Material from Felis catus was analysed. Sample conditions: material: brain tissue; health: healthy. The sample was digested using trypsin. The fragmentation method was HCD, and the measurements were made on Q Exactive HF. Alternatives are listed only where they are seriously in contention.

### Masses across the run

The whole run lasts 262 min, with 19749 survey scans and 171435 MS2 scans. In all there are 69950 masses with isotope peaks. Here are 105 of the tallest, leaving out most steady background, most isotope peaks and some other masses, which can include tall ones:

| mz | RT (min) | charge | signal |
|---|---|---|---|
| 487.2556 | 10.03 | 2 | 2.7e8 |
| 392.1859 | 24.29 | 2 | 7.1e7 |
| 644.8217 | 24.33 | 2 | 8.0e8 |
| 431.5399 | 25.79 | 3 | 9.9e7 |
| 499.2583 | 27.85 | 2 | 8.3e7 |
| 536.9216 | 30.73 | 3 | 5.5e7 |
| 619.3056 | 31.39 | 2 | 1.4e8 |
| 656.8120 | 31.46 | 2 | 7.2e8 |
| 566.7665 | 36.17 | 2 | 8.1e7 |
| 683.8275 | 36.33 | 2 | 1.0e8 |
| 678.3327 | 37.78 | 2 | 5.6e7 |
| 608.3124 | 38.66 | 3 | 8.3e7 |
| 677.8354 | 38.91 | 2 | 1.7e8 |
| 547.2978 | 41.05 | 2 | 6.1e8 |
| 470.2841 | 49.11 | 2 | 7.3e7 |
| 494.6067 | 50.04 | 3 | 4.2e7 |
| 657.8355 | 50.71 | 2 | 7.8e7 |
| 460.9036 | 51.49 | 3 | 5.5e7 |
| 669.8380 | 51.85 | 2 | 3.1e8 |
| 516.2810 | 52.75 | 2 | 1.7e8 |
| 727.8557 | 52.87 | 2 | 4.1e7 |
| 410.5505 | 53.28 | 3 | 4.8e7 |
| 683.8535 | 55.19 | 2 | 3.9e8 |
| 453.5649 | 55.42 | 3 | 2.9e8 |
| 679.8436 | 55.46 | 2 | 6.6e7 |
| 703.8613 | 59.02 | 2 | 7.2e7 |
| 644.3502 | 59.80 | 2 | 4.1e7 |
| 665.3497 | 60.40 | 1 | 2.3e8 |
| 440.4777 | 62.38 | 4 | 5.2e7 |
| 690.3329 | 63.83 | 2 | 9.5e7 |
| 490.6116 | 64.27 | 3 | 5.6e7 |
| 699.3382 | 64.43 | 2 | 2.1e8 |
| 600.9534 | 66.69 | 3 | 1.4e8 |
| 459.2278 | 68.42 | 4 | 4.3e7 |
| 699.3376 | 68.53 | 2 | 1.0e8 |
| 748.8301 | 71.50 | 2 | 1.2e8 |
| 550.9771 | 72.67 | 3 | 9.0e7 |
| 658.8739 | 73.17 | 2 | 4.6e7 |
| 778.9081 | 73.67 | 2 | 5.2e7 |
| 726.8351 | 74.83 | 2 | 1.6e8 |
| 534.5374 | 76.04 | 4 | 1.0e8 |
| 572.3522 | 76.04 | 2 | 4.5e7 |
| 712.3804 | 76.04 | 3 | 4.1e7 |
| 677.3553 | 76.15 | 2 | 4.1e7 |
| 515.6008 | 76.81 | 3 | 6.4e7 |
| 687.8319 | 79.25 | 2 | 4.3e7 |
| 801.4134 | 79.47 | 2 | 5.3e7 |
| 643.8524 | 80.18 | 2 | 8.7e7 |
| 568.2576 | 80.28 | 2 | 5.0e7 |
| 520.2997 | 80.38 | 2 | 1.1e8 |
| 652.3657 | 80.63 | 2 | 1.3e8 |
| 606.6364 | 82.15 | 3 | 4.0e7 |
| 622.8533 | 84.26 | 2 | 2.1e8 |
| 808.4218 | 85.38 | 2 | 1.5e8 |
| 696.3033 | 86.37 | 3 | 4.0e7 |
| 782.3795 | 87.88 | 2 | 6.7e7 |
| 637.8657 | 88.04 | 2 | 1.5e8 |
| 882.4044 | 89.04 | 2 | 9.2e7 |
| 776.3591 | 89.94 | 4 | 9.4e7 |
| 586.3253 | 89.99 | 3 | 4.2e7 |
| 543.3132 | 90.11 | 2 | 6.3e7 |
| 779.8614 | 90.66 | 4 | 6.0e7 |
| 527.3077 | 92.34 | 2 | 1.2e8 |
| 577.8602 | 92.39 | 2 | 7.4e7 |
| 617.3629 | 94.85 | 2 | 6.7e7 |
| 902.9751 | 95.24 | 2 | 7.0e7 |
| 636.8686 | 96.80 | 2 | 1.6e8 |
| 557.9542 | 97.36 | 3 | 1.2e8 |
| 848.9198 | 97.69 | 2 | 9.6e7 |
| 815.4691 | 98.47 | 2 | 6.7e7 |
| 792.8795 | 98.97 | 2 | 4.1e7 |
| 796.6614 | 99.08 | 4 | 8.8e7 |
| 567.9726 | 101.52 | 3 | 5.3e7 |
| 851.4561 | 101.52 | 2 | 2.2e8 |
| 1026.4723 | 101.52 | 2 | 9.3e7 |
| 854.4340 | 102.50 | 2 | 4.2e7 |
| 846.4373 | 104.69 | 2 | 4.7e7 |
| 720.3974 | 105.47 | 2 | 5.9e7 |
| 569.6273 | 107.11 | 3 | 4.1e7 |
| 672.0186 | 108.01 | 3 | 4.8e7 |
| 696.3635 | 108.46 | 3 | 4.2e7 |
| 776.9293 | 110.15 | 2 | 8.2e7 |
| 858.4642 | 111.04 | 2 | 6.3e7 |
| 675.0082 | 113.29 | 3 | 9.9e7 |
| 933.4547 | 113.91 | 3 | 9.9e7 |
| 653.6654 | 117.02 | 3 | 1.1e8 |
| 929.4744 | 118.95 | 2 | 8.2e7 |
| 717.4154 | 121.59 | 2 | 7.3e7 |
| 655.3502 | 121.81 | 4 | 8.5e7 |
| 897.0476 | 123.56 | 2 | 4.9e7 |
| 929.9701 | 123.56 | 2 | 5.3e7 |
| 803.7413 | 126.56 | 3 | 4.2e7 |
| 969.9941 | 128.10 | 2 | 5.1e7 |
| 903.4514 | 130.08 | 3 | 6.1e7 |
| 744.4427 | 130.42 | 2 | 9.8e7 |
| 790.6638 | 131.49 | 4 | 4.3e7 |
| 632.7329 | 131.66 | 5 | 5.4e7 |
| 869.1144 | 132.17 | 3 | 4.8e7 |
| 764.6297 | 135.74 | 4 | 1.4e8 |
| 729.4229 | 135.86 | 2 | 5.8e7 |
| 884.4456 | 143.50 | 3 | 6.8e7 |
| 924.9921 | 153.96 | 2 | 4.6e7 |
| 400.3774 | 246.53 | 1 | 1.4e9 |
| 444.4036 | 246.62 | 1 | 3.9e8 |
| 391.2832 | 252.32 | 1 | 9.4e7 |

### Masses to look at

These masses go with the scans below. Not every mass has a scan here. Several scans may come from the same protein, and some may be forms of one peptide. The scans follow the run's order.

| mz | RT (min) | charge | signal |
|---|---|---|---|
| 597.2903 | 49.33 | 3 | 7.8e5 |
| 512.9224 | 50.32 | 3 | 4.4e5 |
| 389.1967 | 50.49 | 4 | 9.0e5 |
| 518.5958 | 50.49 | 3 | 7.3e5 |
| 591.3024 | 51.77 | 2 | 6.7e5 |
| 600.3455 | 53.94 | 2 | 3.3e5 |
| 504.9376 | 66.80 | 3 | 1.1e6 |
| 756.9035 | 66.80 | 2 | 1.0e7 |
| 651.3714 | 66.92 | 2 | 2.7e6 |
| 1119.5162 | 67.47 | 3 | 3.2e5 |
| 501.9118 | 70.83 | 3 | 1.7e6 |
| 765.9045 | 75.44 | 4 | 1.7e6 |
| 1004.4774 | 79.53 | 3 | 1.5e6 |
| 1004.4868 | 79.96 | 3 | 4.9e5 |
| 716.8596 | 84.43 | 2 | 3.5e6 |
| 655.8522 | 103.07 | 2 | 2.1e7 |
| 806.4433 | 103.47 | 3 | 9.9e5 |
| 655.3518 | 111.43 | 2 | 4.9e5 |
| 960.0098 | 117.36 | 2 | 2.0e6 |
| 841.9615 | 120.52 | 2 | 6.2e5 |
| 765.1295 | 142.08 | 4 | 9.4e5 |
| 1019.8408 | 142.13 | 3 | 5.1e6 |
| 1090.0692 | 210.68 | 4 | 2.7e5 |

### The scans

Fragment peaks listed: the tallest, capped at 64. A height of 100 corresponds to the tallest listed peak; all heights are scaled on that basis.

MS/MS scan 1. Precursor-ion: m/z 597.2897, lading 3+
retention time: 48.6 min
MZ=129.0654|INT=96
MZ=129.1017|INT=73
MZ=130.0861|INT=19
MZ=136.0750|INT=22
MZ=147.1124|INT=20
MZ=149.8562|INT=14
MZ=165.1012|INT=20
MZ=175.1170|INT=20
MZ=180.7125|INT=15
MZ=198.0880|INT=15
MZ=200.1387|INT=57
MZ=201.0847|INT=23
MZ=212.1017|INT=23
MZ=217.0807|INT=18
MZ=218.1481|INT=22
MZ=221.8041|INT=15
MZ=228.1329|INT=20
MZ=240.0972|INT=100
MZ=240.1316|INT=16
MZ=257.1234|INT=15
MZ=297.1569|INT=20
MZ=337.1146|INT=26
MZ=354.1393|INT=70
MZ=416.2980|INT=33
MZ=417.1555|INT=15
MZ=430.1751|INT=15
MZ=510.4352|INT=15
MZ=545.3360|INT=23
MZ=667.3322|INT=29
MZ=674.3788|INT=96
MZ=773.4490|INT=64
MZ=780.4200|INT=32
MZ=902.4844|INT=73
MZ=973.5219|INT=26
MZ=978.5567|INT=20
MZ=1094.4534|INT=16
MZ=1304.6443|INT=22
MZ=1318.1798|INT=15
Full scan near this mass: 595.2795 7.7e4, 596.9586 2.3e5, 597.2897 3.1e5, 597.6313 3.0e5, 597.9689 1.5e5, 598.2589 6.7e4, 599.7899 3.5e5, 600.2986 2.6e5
Best match: EQNLDSEAEVEELRK as its M+1 isotope (prob. 98%)
Assignments: y1 (147.1124); y3 (416.2980); y4 (545.3360); y5 (674.3788); y6 (773.4490); y7 (902.4844); y8 (973.5219); y11 (1304.6443); y1-H2O (129.1017); y1-NH3 (130.0861); y3-NH3++ (200.1387); b2-H2O (240.0972); b3-H2O (354.1393); internal-EA (201.0847); internal-SE (217.0807); internal-NL (228.1329)

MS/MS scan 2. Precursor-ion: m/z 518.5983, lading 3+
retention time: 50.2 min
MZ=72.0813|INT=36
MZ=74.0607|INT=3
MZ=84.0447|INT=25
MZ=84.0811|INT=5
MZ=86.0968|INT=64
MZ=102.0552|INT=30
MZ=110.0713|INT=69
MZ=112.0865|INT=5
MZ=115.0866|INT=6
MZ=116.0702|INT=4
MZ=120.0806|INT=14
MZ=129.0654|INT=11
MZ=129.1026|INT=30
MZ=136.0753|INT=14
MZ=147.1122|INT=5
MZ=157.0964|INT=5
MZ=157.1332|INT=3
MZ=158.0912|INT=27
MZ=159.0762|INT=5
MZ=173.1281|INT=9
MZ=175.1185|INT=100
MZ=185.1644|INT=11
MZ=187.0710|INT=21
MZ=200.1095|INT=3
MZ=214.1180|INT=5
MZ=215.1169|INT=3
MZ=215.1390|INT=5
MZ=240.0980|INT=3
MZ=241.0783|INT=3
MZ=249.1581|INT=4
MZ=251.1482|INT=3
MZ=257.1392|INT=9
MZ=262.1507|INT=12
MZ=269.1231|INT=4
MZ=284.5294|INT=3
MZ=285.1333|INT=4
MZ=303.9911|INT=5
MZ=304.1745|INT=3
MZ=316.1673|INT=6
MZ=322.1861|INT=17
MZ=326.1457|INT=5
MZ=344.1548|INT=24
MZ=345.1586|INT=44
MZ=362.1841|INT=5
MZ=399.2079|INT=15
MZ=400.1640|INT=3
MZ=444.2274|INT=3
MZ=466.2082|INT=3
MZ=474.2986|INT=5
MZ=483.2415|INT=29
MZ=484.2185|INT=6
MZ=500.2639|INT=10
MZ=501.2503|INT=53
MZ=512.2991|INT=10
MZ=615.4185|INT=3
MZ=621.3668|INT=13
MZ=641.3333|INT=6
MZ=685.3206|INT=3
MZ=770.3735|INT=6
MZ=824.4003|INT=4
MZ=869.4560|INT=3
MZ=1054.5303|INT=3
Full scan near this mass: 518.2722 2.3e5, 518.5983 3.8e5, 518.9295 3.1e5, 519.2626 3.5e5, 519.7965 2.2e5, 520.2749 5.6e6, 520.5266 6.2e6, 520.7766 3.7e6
Best match: ALHFDTVEEIHSR (prob. 99%)
Assignments: y1 (175.1185); y2 (262.1507); y3 (399.2079); y3++ (200.1095); y4 (512.2991); y5 (641.3333); y6 (770.3735); y7 (869.4560); b3 (322.1861); b6 (685.3206); y1-NH3 (158.0912); b3-H2O (304.1745); a2 (157.1332); internal-LH (251.1482); internal-HF-CO (257.1392); internal-HF (285.1333); imm(V) (72.0813); imm(T) (74.0607); imm(E-H2O) (84.0447); imm(L/I) (86.0968); imm(E) (102.0552); imm(H) (110.0713); imm(R-NH3) (112.0865); imm(F) (120.0806)

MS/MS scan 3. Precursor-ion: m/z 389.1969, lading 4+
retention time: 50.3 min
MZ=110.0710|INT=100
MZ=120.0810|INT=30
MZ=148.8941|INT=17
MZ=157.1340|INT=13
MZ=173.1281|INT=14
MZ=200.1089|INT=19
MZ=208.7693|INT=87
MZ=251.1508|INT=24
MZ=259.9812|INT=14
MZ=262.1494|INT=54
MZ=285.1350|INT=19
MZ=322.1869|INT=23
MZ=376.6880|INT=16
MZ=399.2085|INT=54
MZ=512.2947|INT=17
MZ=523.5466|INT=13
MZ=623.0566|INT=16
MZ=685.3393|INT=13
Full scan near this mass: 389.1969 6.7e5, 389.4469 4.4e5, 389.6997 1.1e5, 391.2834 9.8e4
Same neutral mass as scan 2, at another charge and at about the same time. The peaks in common include that scan's b3, y2, y3, y3++ and y4.
Best match: ALHFDTVEEIHSR (prob. 90%)
Assignments: y2 (262.1494); y3 (399.2085); y3++ (200.1089); y4 (512.2947); b3 (322.1869); b6 (685.3393); y6-H2O++ (376.6880); a2 (157.1340); internal-LH (251.1508); internal-HF (285.1350); imm(H) (110.0710); imm(F) (120.0810)

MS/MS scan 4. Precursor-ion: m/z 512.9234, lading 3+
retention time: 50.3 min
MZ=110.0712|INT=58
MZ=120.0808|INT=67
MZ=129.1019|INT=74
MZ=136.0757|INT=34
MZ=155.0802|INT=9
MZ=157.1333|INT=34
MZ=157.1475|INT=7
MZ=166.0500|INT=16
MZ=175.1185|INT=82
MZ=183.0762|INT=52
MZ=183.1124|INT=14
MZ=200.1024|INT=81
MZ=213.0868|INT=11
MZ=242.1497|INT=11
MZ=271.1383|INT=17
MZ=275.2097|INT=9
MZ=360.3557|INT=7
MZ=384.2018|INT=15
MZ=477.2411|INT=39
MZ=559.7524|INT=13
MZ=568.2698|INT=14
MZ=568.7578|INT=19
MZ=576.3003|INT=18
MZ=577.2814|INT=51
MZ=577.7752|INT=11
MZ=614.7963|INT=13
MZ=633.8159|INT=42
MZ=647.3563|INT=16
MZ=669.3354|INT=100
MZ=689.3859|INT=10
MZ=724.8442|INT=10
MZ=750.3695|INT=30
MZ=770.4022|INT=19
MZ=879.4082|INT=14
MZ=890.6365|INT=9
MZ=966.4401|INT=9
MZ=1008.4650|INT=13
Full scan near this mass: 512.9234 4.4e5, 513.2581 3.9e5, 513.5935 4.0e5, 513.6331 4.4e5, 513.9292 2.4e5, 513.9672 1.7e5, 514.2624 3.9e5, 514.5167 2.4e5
Best match: AQALQEECGYLRR (prob. 90%)
Assignments: y1 (175.1185); y6++ (384.2018); y10++ (633.8159); y11++ (669.3354); b2 (200.1024); b3 (271.1383); y5-NH3 (647.3563); y6-NH3 (750.3695); y7-NH3 (879.4082); y9-H2O++ (568.2698); y9-NH3++ (568.7578); y12-NH3++ (724.8442); b2-NH3 (183.0762); internal-LQ (242.1497); imm(Y) (136.0757)

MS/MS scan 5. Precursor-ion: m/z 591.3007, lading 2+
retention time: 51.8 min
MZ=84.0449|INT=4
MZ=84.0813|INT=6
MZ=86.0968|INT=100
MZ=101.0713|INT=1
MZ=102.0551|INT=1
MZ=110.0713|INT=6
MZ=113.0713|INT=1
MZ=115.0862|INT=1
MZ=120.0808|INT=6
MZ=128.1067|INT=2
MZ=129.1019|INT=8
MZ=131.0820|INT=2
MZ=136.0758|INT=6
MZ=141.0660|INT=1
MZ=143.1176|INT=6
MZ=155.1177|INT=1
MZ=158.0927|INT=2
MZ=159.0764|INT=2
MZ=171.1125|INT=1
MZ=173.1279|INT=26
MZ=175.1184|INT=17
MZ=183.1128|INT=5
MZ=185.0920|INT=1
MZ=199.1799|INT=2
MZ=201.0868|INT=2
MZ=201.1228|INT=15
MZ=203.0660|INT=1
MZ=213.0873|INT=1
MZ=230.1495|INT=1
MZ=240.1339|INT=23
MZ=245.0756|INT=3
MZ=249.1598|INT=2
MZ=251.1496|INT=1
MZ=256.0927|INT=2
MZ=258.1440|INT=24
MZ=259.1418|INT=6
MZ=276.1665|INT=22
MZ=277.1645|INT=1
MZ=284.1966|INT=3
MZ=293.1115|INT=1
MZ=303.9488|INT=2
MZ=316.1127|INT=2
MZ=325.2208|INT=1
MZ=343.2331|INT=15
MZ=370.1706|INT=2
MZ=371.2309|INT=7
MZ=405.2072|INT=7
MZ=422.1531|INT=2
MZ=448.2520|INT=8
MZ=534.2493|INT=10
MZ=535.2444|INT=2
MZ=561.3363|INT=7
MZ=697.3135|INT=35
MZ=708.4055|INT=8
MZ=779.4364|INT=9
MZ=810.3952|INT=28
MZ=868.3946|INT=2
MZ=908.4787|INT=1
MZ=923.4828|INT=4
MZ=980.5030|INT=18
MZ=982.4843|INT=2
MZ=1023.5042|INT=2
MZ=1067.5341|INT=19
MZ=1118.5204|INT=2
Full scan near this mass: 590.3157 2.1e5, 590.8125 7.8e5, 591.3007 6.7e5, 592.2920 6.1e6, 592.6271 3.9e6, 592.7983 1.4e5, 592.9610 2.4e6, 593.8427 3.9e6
Best match: ASDEAFLSVSR (prob. 90%)
Assignments: y1 (175.1184); y4 (448.2520); y5 (561.3363); y6 (708.4055); y7 (779.4364); y8 (908.4787); y9 (1023.5042); b2 (159.0764); y1-NH3 (158.0927); b2-H2O (141.0660); b3-H2O (256.0927); a2 (131.0820); internal-DEA (316.1127); imm(E-H2O) (84.0449); imm(L/I) (86.0968); imm(E) (102.0551); imm(F) (120.0808)
Probable co-eluting peptide: ISGLIYEETR (2+), giving b2 (201.1228); b3 (258.1440); y2 (276.1665); b4 (371.2309); y3 (405.2072); y4 (534.2493); y5 (697.3135); y6 (810.3952); y7 (923.4828); y8 (980.5030); y9 (1067.5341)

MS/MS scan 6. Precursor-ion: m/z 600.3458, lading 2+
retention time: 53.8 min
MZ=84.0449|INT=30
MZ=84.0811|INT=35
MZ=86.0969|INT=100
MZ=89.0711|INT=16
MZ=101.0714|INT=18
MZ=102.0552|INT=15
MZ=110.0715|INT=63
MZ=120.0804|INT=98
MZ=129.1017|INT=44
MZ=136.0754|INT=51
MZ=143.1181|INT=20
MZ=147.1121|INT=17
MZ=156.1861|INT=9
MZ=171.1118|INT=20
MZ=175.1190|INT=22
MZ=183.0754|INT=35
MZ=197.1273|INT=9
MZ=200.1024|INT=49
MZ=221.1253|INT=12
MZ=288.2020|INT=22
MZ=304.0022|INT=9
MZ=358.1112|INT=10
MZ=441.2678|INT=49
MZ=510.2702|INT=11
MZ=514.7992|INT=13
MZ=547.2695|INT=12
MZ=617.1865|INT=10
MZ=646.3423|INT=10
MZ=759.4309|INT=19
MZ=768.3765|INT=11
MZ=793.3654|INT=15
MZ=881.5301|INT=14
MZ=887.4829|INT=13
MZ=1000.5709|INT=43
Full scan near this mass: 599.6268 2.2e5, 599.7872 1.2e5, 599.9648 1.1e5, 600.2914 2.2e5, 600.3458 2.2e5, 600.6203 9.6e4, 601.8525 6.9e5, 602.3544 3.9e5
Best match: AQLQLQTELR (prob. 99%)
Assignments: y1 (175.1190); y2 (288.2020); y5 (646.3423); y6 (759.4309); y7 (887.4829); y8 (1000.5709); b2 (200.1024); b2-NH3 (183.0754); imm(E-H2O) (84.0449); imm(L/I) (86.0969); imm(Q) (101.0714); imm(E) (102.0552)

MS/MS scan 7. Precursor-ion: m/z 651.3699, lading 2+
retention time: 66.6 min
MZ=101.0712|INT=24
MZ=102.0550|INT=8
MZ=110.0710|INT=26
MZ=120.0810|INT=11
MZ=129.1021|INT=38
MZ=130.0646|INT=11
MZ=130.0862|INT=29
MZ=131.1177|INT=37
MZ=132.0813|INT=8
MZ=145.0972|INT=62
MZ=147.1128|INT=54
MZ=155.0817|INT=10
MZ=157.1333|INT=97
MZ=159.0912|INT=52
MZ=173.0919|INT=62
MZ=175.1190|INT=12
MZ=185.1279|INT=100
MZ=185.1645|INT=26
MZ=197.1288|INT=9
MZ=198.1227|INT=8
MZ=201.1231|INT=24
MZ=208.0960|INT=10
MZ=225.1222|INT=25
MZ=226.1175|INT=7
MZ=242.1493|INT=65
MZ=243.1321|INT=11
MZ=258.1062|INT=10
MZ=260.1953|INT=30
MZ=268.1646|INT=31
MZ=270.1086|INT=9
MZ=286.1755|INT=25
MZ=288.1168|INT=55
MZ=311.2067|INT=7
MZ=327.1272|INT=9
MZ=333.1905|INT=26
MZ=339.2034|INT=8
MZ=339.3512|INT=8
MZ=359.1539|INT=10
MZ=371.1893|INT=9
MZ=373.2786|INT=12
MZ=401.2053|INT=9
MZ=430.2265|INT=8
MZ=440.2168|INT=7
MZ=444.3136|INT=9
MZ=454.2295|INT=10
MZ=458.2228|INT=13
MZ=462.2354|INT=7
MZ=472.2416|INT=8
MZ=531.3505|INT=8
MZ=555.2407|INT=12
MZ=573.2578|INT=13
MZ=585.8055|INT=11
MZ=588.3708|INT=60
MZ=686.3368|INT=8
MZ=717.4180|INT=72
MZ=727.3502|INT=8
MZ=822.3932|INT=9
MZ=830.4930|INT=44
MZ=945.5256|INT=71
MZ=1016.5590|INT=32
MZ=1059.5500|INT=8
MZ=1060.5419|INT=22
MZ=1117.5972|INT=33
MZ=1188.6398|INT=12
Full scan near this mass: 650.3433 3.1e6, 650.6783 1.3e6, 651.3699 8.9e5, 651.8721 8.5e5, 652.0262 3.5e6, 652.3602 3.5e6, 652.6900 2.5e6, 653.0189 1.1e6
Best match: IATADIEGSALLK (prob. 99%)
Assignments: y1 (147.1128); y2 (260.1953); y3 (373.2786); y4 (444.3136); y5 (531.3505); y6 (588.3708); y7 (717.4180); y8 (830.4930); y9 (945.5256); y10 (1016.5590); y11 (1117.5972); y12 (1188.6398); b2 (185.1279); b3 (286.1755); b5 (472.2416); y1-H2O (129.1021); y1-NH3 (130.0862); b3-H2O (268.1646); b4-H2O (339.2034); b5-H2O (454.2295); a2 (157.1333); internal-AT-CO (145.0972); internal-AT-H2O (155.0817); internal-AT (173.0919); internal-IE-H2O (225.1222); internal-IE (243.1321); internal-TAD-H2O (270.1086); internal-TAD (288.1168); internal-ATAD (359.1539); imm(E) (102.0550)

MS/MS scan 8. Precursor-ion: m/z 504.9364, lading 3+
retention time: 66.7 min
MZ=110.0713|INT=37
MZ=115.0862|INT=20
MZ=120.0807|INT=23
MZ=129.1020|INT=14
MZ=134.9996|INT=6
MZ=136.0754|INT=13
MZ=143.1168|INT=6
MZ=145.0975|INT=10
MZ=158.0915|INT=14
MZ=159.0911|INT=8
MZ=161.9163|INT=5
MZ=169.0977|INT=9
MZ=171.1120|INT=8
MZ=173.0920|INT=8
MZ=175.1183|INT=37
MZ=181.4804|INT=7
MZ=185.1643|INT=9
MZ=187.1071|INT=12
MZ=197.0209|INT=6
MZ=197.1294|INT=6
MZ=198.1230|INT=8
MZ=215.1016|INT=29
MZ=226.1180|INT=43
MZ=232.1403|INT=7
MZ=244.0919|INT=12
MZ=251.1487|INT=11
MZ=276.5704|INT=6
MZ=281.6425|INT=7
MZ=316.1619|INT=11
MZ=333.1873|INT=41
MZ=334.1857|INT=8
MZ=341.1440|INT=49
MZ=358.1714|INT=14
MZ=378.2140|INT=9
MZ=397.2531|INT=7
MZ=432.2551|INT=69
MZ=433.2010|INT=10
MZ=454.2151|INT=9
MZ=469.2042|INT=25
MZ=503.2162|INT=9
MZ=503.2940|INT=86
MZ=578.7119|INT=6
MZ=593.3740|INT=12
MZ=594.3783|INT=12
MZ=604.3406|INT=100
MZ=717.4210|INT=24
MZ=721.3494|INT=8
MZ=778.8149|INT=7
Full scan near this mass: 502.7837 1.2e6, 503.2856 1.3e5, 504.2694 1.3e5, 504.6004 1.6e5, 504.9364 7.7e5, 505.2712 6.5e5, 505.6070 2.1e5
Best match: VDLPQDQLTAVTGR (prob. 99%)
Assignments: y1 (175.1183); y2 (232.1403); y3 (333.1873); y4 (432.2551); y5 (503.2940); y6 (604.3406); y7 (717.4210); b2 (215.1016); y1-NH3 (158.0915); y3-NH3 (316.1619); a2 (187.1071); internal-AV-CO (143.1168); internal-TA-CO (145.0975); internal-AV (171.1120); internal-TA (173.0920); internal-PQ-CO (198.1230); internal-PQ (226.1180); internal-QD (244.0919); internal-PQD (341.1440); internal-PQDQ (469.2042)

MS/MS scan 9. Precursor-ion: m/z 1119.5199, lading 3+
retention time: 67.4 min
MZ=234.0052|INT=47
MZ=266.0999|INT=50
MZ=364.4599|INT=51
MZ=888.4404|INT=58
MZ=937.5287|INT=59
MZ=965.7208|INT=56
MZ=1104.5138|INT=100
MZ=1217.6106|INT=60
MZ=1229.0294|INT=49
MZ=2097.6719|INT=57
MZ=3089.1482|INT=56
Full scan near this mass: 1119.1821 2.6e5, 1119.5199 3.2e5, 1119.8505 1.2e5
Best match: SSGASSESVQTVNQSGGEC(+57.02)LTAISESSTTDHLK as its M+2 isotope (prob. 50%); alternatively anything else (prob. 50%)
Assignments: y8 (888.4404); y10 (1104.5138); y11 (1217.6106)

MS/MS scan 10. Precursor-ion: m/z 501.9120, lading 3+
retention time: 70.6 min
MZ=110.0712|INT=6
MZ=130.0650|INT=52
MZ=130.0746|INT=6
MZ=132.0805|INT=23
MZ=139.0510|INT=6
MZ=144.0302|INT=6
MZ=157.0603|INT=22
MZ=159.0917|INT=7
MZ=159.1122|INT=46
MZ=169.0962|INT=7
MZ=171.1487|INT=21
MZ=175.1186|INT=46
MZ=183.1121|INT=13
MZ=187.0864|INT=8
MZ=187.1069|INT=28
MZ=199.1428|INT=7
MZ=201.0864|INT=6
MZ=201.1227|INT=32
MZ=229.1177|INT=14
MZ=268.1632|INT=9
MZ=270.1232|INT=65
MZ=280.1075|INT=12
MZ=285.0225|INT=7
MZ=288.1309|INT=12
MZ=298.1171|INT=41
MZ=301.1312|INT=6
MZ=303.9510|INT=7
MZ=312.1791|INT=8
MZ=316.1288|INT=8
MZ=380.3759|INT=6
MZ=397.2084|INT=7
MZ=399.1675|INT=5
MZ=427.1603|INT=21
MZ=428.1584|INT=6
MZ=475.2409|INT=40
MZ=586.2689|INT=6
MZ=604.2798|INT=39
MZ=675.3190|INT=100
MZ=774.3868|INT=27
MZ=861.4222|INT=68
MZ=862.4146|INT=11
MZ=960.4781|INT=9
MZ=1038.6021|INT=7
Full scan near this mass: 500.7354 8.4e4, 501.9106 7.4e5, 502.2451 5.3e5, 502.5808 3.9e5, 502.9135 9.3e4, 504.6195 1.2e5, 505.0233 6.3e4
Best match: EWEVVSVAEYHR (prob. 99%)
Assignments: y1 (175.1186); y2 (312.1791); y3 (475.2409); y4 (604.2798); y5 (675.3190); y6 (774.3868); y7 (861.4222); y8 (960.4781); b2 (316.1288); y4-H2O (586.2689); b2-H2O (298.1171); b3-H2O (427.1603); a2 (288.1309); internal-VS-CO (159.1122); internal-VS-H2O (169.0962); internal-VV-CO (171.1487); internal-VS (187.1069); internal-VV (199.1428); internal-AE (201.0864); internal-EV-CO (201.1227); internal-EV (229.1177); internal-YH (301.1312); imm(H) (110.0712); imm(W) (159.0917)

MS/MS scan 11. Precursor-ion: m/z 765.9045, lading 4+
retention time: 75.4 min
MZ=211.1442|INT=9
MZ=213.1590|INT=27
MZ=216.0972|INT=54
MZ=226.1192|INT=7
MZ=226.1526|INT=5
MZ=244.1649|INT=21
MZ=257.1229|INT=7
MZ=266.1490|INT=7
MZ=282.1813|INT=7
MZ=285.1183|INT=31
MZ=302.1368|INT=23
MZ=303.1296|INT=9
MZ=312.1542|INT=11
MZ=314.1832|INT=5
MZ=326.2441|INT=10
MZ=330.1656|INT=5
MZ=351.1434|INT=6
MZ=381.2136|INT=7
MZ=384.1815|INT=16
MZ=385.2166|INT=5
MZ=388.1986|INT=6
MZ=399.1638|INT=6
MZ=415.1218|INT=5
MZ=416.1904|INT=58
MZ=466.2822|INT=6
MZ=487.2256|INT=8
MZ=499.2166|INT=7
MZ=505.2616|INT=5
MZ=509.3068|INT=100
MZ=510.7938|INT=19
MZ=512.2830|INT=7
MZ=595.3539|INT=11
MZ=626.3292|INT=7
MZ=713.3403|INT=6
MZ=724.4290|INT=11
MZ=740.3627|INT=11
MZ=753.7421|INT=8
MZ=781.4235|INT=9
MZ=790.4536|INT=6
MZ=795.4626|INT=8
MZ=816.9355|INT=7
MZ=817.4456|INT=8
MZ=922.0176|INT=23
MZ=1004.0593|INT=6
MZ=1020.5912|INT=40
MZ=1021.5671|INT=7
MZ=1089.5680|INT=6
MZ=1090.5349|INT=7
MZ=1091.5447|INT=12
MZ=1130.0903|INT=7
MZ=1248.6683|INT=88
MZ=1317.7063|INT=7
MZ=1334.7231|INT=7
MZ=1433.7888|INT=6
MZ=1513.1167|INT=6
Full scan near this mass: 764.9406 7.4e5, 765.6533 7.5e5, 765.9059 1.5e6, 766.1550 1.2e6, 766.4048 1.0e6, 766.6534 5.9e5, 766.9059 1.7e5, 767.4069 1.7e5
Best match: SQSVDITAPGFNPLAGAGKPMPQASKPPAPK as its M+1 isotope (prob. 65%); alternatively SQSVDITAPGFN(+0.98)PLAGAGKPMPQASKPPAPK (prob. 25%)
Either deamidation, or the instrument picked a heavier isotope.
Assignments for the leading candidate: y2 (244.1649); y5 (509.3068); y7 (724.4290); y8 (795.4626); y10 (1020.5912); y10++ (510.7938); y12 (1248.6683); y14 (1433.7888); y16++ (781.4235); y17++ (816.9355); y19++ (922.0176); b2 (216.0972); b3 (303.1296); y2-H2O (226.1526); b3-H2O (285.1183); b4-H2O (384.1815); b5-H2O (499.2166); b7-H2O (713.3403); internal-PL (211.1442); internal-PQ (226.1192); internal-AGAG (257.1229); internal-PPA (266.1490); internal-PLA (282.1813); internal-DIT-H2O (312.1542); internal-GAGK (314.1832); internal-DIT (330.1656); internal-PGFN (416.1904); internal-PQASK (512.2830); internal-PGFNPL (626.3292)

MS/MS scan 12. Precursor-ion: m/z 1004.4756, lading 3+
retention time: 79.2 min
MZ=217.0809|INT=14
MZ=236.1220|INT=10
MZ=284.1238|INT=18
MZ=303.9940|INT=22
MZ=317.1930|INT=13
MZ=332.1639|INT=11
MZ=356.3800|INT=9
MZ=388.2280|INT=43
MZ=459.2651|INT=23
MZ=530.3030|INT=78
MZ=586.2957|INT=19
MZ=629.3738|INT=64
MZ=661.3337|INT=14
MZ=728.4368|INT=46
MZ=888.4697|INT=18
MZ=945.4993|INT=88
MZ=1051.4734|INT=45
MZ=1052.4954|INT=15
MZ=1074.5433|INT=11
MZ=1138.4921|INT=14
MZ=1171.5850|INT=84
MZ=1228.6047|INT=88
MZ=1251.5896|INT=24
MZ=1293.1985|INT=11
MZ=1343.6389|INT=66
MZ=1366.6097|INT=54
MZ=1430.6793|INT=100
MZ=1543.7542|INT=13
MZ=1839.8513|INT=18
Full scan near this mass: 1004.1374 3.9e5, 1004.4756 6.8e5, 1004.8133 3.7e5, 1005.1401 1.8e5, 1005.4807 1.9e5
Best match: FRGAGATSSTDSLDTLSN(+0.98)GPEGC(+57.02)VVAAAAAR as its M+1 isotope (prob. 90%)
Assignments: y3 (317.1930); y4 (388.2280); y5 (459.2651); y6 (530.3030); y7 (629.3738); y8 (728.4368); y9 (888.4697); y10 (945.4993); y11 (1074.5433); y12 (1171.5850); y12++ (586.2957); y13 (1228.6047); y14 (1343.6389); y15 (1430.6793); y16 (1543.7542); b7 (661.3337); b11 (1051.4734); b12 (1138.4921); b13 (1251.5896); b14 (1366.6097); b19 (1839.8513); internal-TD (217.0809); internal-GPE (284.1238)

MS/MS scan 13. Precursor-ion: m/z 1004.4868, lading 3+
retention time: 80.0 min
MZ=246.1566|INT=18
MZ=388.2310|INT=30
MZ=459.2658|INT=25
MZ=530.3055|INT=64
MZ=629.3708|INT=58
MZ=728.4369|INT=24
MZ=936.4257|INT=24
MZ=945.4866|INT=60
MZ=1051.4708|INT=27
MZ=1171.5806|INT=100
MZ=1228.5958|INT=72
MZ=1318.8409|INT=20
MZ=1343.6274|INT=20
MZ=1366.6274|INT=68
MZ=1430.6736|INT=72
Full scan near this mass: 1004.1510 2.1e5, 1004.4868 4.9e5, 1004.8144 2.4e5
Best match: FRGAGATSSTDSLDTLSN(+0.98)GPEGC(+57.02)VVAAAAAR as its M+1 isotope (prob. 85%); alternatively anything else (prob. 15%)
Assignments: y2 (246.1566); y4 (388.2310); y5 (459.2658); y6 (530.3055); y7 (629.3708); y8 (728.4369); y10 (945.4866); y12 (1171.5806); y13 (1228.5958); y14 (1343.6274); y15 (1430.6736); b11 (1051.4708); b14 (1366.6274)

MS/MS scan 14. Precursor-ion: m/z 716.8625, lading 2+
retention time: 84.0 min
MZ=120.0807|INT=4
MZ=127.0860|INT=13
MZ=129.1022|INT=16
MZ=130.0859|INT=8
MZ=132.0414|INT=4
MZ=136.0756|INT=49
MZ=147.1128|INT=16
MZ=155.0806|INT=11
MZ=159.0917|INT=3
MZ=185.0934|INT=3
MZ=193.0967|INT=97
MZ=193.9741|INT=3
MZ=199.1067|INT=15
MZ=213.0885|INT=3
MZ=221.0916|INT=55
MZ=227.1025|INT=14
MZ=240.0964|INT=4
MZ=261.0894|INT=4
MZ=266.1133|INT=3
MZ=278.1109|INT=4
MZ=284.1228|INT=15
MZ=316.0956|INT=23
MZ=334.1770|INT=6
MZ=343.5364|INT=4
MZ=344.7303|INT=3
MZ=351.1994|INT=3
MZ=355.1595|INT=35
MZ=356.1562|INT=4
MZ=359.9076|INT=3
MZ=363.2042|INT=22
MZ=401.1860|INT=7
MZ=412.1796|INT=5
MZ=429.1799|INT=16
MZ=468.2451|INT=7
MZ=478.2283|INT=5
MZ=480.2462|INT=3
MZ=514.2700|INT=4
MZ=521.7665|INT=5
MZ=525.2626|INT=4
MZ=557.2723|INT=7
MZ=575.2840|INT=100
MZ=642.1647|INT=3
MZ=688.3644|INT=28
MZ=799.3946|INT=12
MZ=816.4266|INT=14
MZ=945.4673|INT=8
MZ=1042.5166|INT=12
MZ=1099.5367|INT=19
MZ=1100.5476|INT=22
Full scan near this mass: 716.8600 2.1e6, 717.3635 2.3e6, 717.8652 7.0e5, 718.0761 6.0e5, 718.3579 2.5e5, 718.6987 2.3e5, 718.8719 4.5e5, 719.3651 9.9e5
Best match: GYLGPEQLPDCLK (prob. 99%)
Assignments: y1 (147.1128); y3 (363.2042); y4 (478.2283); y5 (575.2840); y6 (688.3644); y7 (816.4266); y8 (945.4673); y9 (1042.5166); y9++ (521.7665); y10 (1099.5367); b2 (221.0916); b3 (334.1770); y1-H2O (129.1022); y1-NH3 (130.0859); y5-H2O (557.2723); y7-NH3 (799.3946); a2 (193.0967); internal-GP-CO (127.0860); internal-GP (155.0806); internal-PE-CO (199.1067); internal-PE (227.1025); internal-GPE-H2O (266.1133); internal-GPE (284.1228); internal-PDC (316.0956); internal-PEQ (355.1595); internal-GPEQ (412.1796); internal-LPDC (429.1799); internal-PEQL (468.2451); imm(Y) (136.0756); y10 isotope (1100.5476)

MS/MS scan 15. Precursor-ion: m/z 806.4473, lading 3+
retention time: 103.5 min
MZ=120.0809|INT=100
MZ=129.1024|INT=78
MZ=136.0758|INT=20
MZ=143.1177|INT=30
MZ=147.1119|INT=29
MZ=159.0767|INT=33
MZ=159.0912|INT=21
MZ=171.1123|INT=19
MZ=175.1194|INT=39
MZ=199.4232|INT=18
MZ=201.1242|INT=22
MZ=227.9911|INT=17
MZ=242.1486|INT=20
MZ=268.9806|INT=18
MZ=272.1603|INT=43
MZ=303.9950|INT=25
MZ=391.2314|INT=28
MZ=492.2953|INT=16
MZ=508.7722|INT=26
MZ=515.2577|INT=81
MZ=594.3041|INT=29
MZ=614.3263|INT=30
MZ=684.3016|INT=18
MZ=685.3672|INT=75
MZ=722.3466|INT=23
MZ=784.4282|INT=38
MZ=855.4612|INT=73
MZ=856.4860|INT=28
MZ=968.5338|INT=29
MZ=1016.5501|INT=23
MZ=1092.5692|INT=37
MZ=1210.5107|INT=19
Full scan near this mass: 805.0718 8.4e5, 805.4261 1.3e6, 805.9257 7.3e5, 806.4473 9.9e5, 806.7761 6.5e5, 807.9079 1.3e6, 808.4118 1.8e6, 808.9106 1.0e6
Best match: AVLAHVDVQTLSSQLAVAVGPGER (prob. 90%)
Assignments: y1 (175.1194); y5 (515.2577); y6 (614.3263); y7 (685.3672); y8 (784.4282); y9 (855.4612); y10 (968.5338); y17++ (856.4860); b2 (171.1123); b5 (492.2953); b10-H2O (1016.5501); b10-H2O++ (508.7722); a2 (143.1177); internal-LS (201.1242); internal-QL (242.1486)

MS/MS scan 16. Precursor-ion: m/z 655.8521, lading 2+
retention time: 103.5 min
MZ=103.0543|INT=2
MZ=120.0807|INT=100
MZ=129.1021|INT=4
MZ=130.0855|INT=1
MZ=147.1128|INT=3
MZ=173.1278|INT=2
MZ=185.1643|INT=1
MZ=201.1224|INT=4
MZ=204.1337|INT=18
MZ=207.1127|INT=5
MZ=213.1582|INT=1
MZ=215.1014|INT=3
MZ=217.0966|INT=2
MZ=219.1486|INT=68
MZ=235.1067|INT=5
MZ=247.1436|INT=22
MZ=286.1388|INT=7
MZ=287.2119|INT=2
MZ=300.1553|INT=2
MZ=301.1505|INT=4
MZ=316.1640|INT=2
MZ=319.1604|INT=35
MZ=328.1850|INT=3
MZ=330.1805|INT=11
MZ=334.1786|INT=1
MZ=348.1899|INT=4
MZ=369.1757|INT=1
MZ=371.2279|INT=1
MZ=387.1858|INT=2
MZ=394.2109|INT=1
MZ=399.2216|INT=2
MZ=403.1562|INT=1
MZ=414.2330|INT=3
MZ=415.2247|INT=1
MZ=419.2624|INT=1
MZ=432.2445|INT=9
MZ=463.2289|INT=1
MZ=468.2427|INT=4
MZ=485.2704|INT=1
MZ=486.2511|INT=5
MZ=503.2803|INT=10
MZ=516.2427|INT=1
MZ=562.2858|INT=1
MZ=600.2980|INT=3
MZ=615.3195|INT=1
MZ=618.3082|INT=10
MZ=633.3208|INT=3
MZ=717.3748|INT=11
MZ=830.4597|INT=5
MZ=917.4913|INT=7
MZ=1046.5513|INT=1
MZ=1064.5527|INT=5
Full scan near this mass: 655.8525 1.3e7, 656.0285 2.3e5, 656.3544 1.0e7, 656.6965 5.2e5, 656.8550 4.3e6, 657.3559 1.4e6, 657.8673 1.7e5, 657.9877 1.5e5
Best match: FVFSLVDAIN(+0.98)GK (prob. 99%)
Assignments: y1 (147.1128); y2 (204.1337); y3 (319.1604); y4 (432.2445); y5 (503.2803); y6 (618.3082); y7 (717.3748); y8 (830.4597); y9 (917.4913); y10 (1064.5527); b2 (247.1436); b3 (394.2109); y1-H2O (129.1021); y1-NH3 (130.0855); y3-H2O (301.1505); y4-H2O (414.2330); y5-NH3 (486.2511); y6-H2O (600.2980); y10-H2O (1046.5513); b4-H2O (463.2289); a2 (219.1486); internal-SL-CO (173.1278); internal-LV-CO (185.1643); internal-SL (201.1224); internal-FS-CO (207.1127); internal-LV (213.1582); internal-VD (215.1014); internal-FS-H2O (217.0966); internal-FS (235.1067); internal-VDA (286.1388); internal-DAI (300.1553); internal-LVD (328.1850); internal-FSL-H2O (330.1805); internal-FSL (348.1899); internal-LVDA (399.2216); imm(F) (120.0807)

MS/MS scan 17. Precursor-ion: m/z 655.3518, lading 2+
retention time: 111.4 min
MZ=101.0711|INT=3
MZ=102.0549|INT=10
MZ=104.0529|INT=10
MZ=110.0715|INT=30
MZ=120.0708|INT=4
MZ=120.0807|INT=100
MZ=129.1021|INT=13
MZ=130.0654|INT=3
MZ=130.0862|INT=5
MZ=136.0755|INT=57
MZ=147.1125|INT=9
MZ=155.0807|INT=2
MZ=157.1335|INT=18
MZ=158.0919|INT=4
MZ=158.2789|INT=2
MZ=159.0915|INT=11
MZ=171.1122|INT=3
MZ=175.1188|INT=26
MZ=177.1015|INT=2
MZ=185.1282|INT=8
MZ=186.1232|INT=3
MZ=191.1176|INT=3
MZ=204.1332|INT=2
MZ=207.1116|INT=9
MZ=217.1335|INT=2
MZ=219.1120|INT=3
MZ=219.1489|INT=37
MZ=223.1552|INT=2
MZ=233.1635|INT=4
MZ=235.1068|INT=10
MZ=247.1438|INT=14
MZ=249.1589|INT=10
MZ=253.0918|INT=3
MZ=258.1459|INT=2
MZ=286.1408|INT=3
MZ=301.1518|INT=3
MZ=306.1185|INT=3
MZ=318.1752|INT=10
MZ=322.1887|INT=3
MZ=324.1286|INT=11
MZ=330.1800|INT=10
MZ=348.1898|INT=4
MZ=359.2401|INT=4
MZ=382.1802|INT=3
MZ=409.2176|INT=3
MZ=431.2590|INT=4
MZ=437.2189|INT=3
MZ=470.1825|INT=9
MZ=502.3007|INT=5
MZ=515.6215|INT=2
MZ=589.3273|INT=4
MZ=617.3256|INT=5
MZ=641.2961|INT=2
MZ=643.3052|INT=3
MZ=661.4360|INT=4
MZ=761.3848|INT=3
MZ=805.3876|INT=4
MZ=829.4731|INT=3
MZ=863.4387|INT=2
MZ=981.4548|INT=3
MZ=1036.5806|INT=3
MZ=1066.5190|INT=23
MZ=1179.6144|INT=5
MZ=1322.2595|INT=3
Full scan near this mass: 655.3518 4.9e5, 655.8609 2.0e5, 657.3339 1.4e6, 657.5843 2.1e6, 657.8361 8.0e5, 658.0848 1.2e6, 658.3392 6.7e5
Compared with scan 16, this peptide measures about 1.00 Da lighter. Recurring here: scan 16's b2, y1 and y2. Moved by the same mass: that scan's y8 to 829.4731.
Best match: FVFSLVDAINGK (prob. 90%)
Assignments: y1 (147.1125); y2 (204.1332); y3 (318.1752); y4 (431.2590); y5 (502.3007); y6 (617.3256); y8 (829.4731); b2 (247.1438); y1-H2O (129.1021); y1-NH3 (130.0862); y2-H2O (186.1232); y3-NH3 (301.1518); a2 (219.1489); internal-VDA (286.1408); internal-FSL-H2O (330.1800); internal-FSL (348.1898); imm(F) (120.0807)

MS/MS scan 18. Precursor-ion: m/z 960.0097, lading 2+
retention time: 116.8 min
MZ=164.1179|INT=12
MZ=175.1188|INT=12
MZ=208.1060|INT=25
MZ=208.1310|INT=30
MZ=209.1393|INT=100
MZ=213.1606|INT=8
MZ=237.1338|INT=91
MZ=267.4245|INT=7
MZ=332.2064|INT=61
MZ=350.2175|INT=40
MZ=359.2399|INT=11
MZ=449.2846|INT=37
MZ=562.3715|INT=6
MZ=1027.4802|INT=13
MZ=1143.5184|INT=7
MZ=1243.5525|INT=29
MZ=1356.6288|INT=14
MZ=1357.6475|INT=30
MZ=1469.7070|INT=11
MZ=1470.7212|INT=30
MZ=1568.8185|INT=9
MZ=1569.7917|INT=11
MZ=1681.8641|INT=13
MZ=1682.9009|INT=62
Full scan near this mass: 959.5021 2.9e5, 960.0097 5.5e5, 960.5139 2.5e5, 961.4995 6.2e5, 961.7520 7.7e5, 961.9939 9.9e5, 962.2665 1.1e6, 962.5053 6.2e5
Best match: HVLVILTDMSSYAEALR as its M+1 isotope (prob. 90%)
Assignments: y1 (175.1188); y3 (359.2399); y9 (1027.4802); y11 (1243.5525); y12 (1356.6288); y13 (1469.7070); y14 (1568.8185); y15 (1681.8641); b2 (237.1338); b3 (350.2175); b4 (449.2846); b5 (562.3715); b3-H2O (332.2064); a2 (209.1393); internal-VL (213.1606); y13 isotope (1470.7212)

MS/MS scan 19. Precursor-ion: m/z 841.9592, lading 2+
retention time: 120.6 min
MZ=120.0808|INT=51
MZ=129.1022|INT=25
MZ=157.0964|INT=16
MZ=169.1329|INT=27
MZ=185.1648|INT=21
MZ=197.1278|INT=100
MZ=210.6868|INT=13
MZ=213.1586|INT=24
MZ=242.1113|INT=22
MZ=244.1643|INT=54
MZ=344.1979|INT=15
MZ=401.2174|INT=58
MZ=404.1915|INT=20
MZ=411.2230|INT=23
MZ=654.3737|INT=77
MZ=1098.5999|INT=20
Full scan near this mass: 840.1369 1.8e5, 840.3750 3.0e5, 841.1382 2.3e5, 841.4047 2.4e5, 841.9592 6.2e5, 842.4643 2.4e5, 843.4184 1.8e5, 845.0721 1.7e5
Best match: (+26.02)-IGFGPSPFSLPEALPK (prob. 40%); alternatively anything else (prob. 60%)
Assignments: y2 (244.1643); y6 (654.3737); y10 (1098.5999); b2 (197.1278); b3 (344.1979); b4 (401.2174); y1-H2O (129.1022); a2 (169.1329); internal-GPS (242.1113); internal-LPEA (411.2230); imm(F) (120.0808)

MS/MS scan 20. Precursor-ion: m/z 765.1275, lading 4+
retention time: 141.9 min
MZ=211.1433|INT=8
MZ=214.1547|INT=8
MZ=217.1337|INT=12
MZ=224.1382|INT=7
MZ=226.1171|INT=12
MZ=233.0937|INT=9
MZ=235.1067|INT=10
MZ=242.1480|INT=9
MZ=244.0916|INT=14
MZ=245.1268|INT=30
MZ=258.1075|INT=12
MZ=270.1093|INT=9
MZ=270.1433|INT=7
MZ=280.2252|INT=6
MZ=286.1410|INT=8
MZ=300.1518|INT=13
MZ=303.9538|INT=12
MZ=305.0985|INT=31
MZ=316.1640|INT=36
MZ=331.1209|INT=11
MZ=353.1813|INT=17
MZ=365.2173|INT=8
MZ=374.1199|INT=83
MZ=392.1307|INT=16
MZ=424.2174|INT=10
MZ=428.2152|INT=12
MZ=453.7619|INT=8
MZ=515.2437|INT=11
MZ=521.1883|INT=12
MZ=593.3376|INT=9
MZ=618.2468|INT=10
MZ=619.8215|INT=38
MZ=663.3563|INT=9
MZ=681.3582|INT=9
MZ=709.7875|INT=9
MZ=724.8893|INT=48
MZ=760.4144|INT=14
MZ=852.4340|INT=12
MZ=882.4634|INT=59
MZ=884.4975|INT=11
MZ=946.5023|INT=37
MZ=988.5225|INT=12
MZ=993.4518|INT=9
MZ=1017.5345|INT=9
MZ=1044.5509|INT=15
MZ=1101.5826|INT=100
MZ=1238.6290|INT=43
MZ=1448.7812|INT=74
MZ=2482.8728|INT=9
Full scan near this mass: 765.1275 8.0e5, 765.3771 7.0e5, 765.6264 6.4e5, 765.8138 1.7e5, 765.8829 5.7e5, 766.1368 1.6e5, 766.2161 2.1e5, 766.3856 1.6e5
Best match: (+42.01)-MMSFSGADALLGAPFAPLHGGGSLHYALAR (prob. 90%)
Assignments: y5 (593.3376); y10 (1044.5509); y11 (1101.5826); y12 (1238.6290); y12++ (619.8215); y14 (1448.7812); y14++ (724.8893); y15++ (760.4144); y17++ (882.4634); y19++ (946.5023); b2 (305.0985); b3 (392.1307); b3-H2O (374.1199); b4-H2O (521.1883); internal-PL (211.1433); internal-PF-CO (217.1337); internal-GAP (226.1171); internal-SF (235.1067); internal-LGA (242.1480); internal-GAD (244.0916); internal-PF (245.1268); internal-ADA (258.1075); internal-APF (316.1640); internal-PFAPLH (663.3563)

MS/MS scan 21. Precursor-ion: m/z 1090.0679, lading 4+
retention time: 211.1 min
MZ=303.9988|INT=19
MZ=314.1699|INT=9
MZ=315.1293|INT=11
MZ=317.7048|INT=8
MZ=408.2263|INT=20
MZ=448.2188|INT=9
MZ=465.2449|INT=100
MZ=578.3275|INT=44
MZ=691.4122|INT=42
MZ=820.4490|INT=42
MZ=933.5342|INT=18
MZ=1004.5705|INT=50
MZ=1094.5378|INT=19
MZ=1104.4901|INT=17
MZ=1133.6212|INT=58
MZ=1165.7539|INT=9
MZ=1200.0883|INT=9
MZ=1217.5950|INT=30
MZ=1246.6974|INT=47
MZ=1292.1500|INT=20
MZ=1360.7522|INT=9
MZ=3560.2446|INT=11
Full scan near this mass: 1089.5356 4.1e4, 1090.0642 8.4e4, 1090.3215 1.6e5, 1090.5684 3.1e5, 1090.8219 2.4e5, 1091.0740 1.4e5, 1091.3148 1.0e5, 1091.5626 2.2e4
Best match: KDVLQEMEMLNAFSTTIHVPNIATGEQLLEALELLGNFK (prob. 90%)
Assignments: y3 (408.2263); y4 (465.2449); y5 (578.3275); y6 (691.4122); y7 (820.4490); y8 (933.5342); y9 (1004.5705); y10 (1133.6212); y11 (1246.6974); b9 (1104.4901); b10 (1217.5950); b19++ (1094.5378); b21++ (1200.0883); b23++ (1292.1500); y4-NH3 (448.2188); internal-LEA (314.1699); internal-GEQ (315.1293)

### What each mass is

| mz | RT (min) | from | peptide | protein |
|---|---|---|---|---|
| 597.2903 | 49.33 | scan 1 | EQNLDSEAEVEELRK as its M+1 isotope | OXR1 |
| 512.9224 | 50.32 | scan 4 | AQALQEECGYLRR | NEFH |
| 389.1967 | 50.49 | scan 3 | ALHFDTVEEIHSR | SERPINB1 |
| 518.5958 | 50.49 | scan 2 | ALHFDTVEEIHSR | SERPINB1 |
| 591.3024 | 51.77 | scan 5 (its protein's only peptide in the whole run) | ASDEAFLSVSR | EPHX2 (rests on one peptide) |
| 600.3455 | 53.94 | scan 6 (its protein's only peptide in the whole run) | AQLQLQTELR | CCDC136 (rests on one peptide) |
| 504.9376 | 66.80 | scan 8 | VDLPQDQLTAVTGR | MDH2 |
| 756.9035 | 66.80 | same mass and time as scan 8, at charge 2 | VDLPQDQLTAVTGR | MDH2 |
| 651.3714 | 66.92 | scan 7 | IATADIEGSALLK | OXR1 |
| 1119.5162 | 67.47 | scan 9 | SSGASSESVQTVNQSGGEC(+57.02)LTAISESSTTDHLK as its M+2 isotope (uncertain) | OXR1, if the peptide is right |
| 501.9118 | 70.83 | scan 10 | EWEVVSVAEYHR | OXR1 |
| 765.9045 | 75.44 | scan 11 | SQSVDITAPGFNPLAGAGKPMPQASKPPAPK as its M+1 isotope (uncertain) | OXR1 |
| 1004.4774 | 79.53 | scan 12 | FRGAGATSSTDSLDTLSN(+0.98)GPEGC(+57.02)VVAAAAAR as its M+1 isotope | NEFH |
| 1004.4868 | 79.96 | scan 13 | FRGAGATSSTDSLDTLSN(+0.98)GPEGC(+57.02)VVAAAAAR as its M+1 isotope | NEFH |
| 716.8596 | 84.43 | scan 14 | GYLGPEQLPDCLK | MDH2 |
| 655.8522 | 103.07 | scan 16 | FVFSLVDAIN(+0.98)GK | MDH2 |
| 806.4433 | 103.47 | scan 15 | AVLAHVDVQTLSSQLAVAVGPGER | IGSF8 |
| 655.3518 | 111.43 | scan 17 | FVFSLVDAINGK | MDH2 |
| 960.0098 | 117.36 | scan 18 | HVLVILTDMSSYAEALR as its M+1 isotope | PGM1 |
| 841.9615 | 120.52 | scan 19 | (+26.02)-IGFGPSPFSLPEALPK (only a guess) | NEFH, if the peptide is right |
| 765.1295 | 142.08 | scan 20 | (+42.01)-MMSFSGADALLGAPFAPLHGGGSLHYALAR | NEFH |
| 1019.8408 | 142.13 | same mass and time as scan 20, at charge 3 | (+42.01)-MMSFSGADALLGAPFAPLHGGGSLHYALAR | NEFH |
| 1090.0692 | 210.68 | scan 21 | KDVLQEMEMLNAFSTTIHVPNIATGEQLLEALELLGNFK | NSF |

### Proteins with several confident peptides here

- Scans 1, 7, 10 and 11: 4 peptides of Oxidation resistance protein 1 (OXR1, A0ABI7WIA0). These scans cover residues 14-44, 491-505, 534-546 and 649-660 of its 872 residues. Scan 9 may belong here too.
- Scans 4, 12, 13 and 20: 3 peptides of IF rod domain-containing protein (NEFH, A0ABI7ZCU4). These scans cover residues 1-30, 62-92 and 217-229 of its 1098 residues. Scan 19 may belong here too.
- Scans 8, 14, 16 and 17: 3 peptides of Malate dehydrogenase, mitochondrial (MDH2, K0J107). These scans cover residues 79-91, 216-229 and 258-269 of its 338 residues.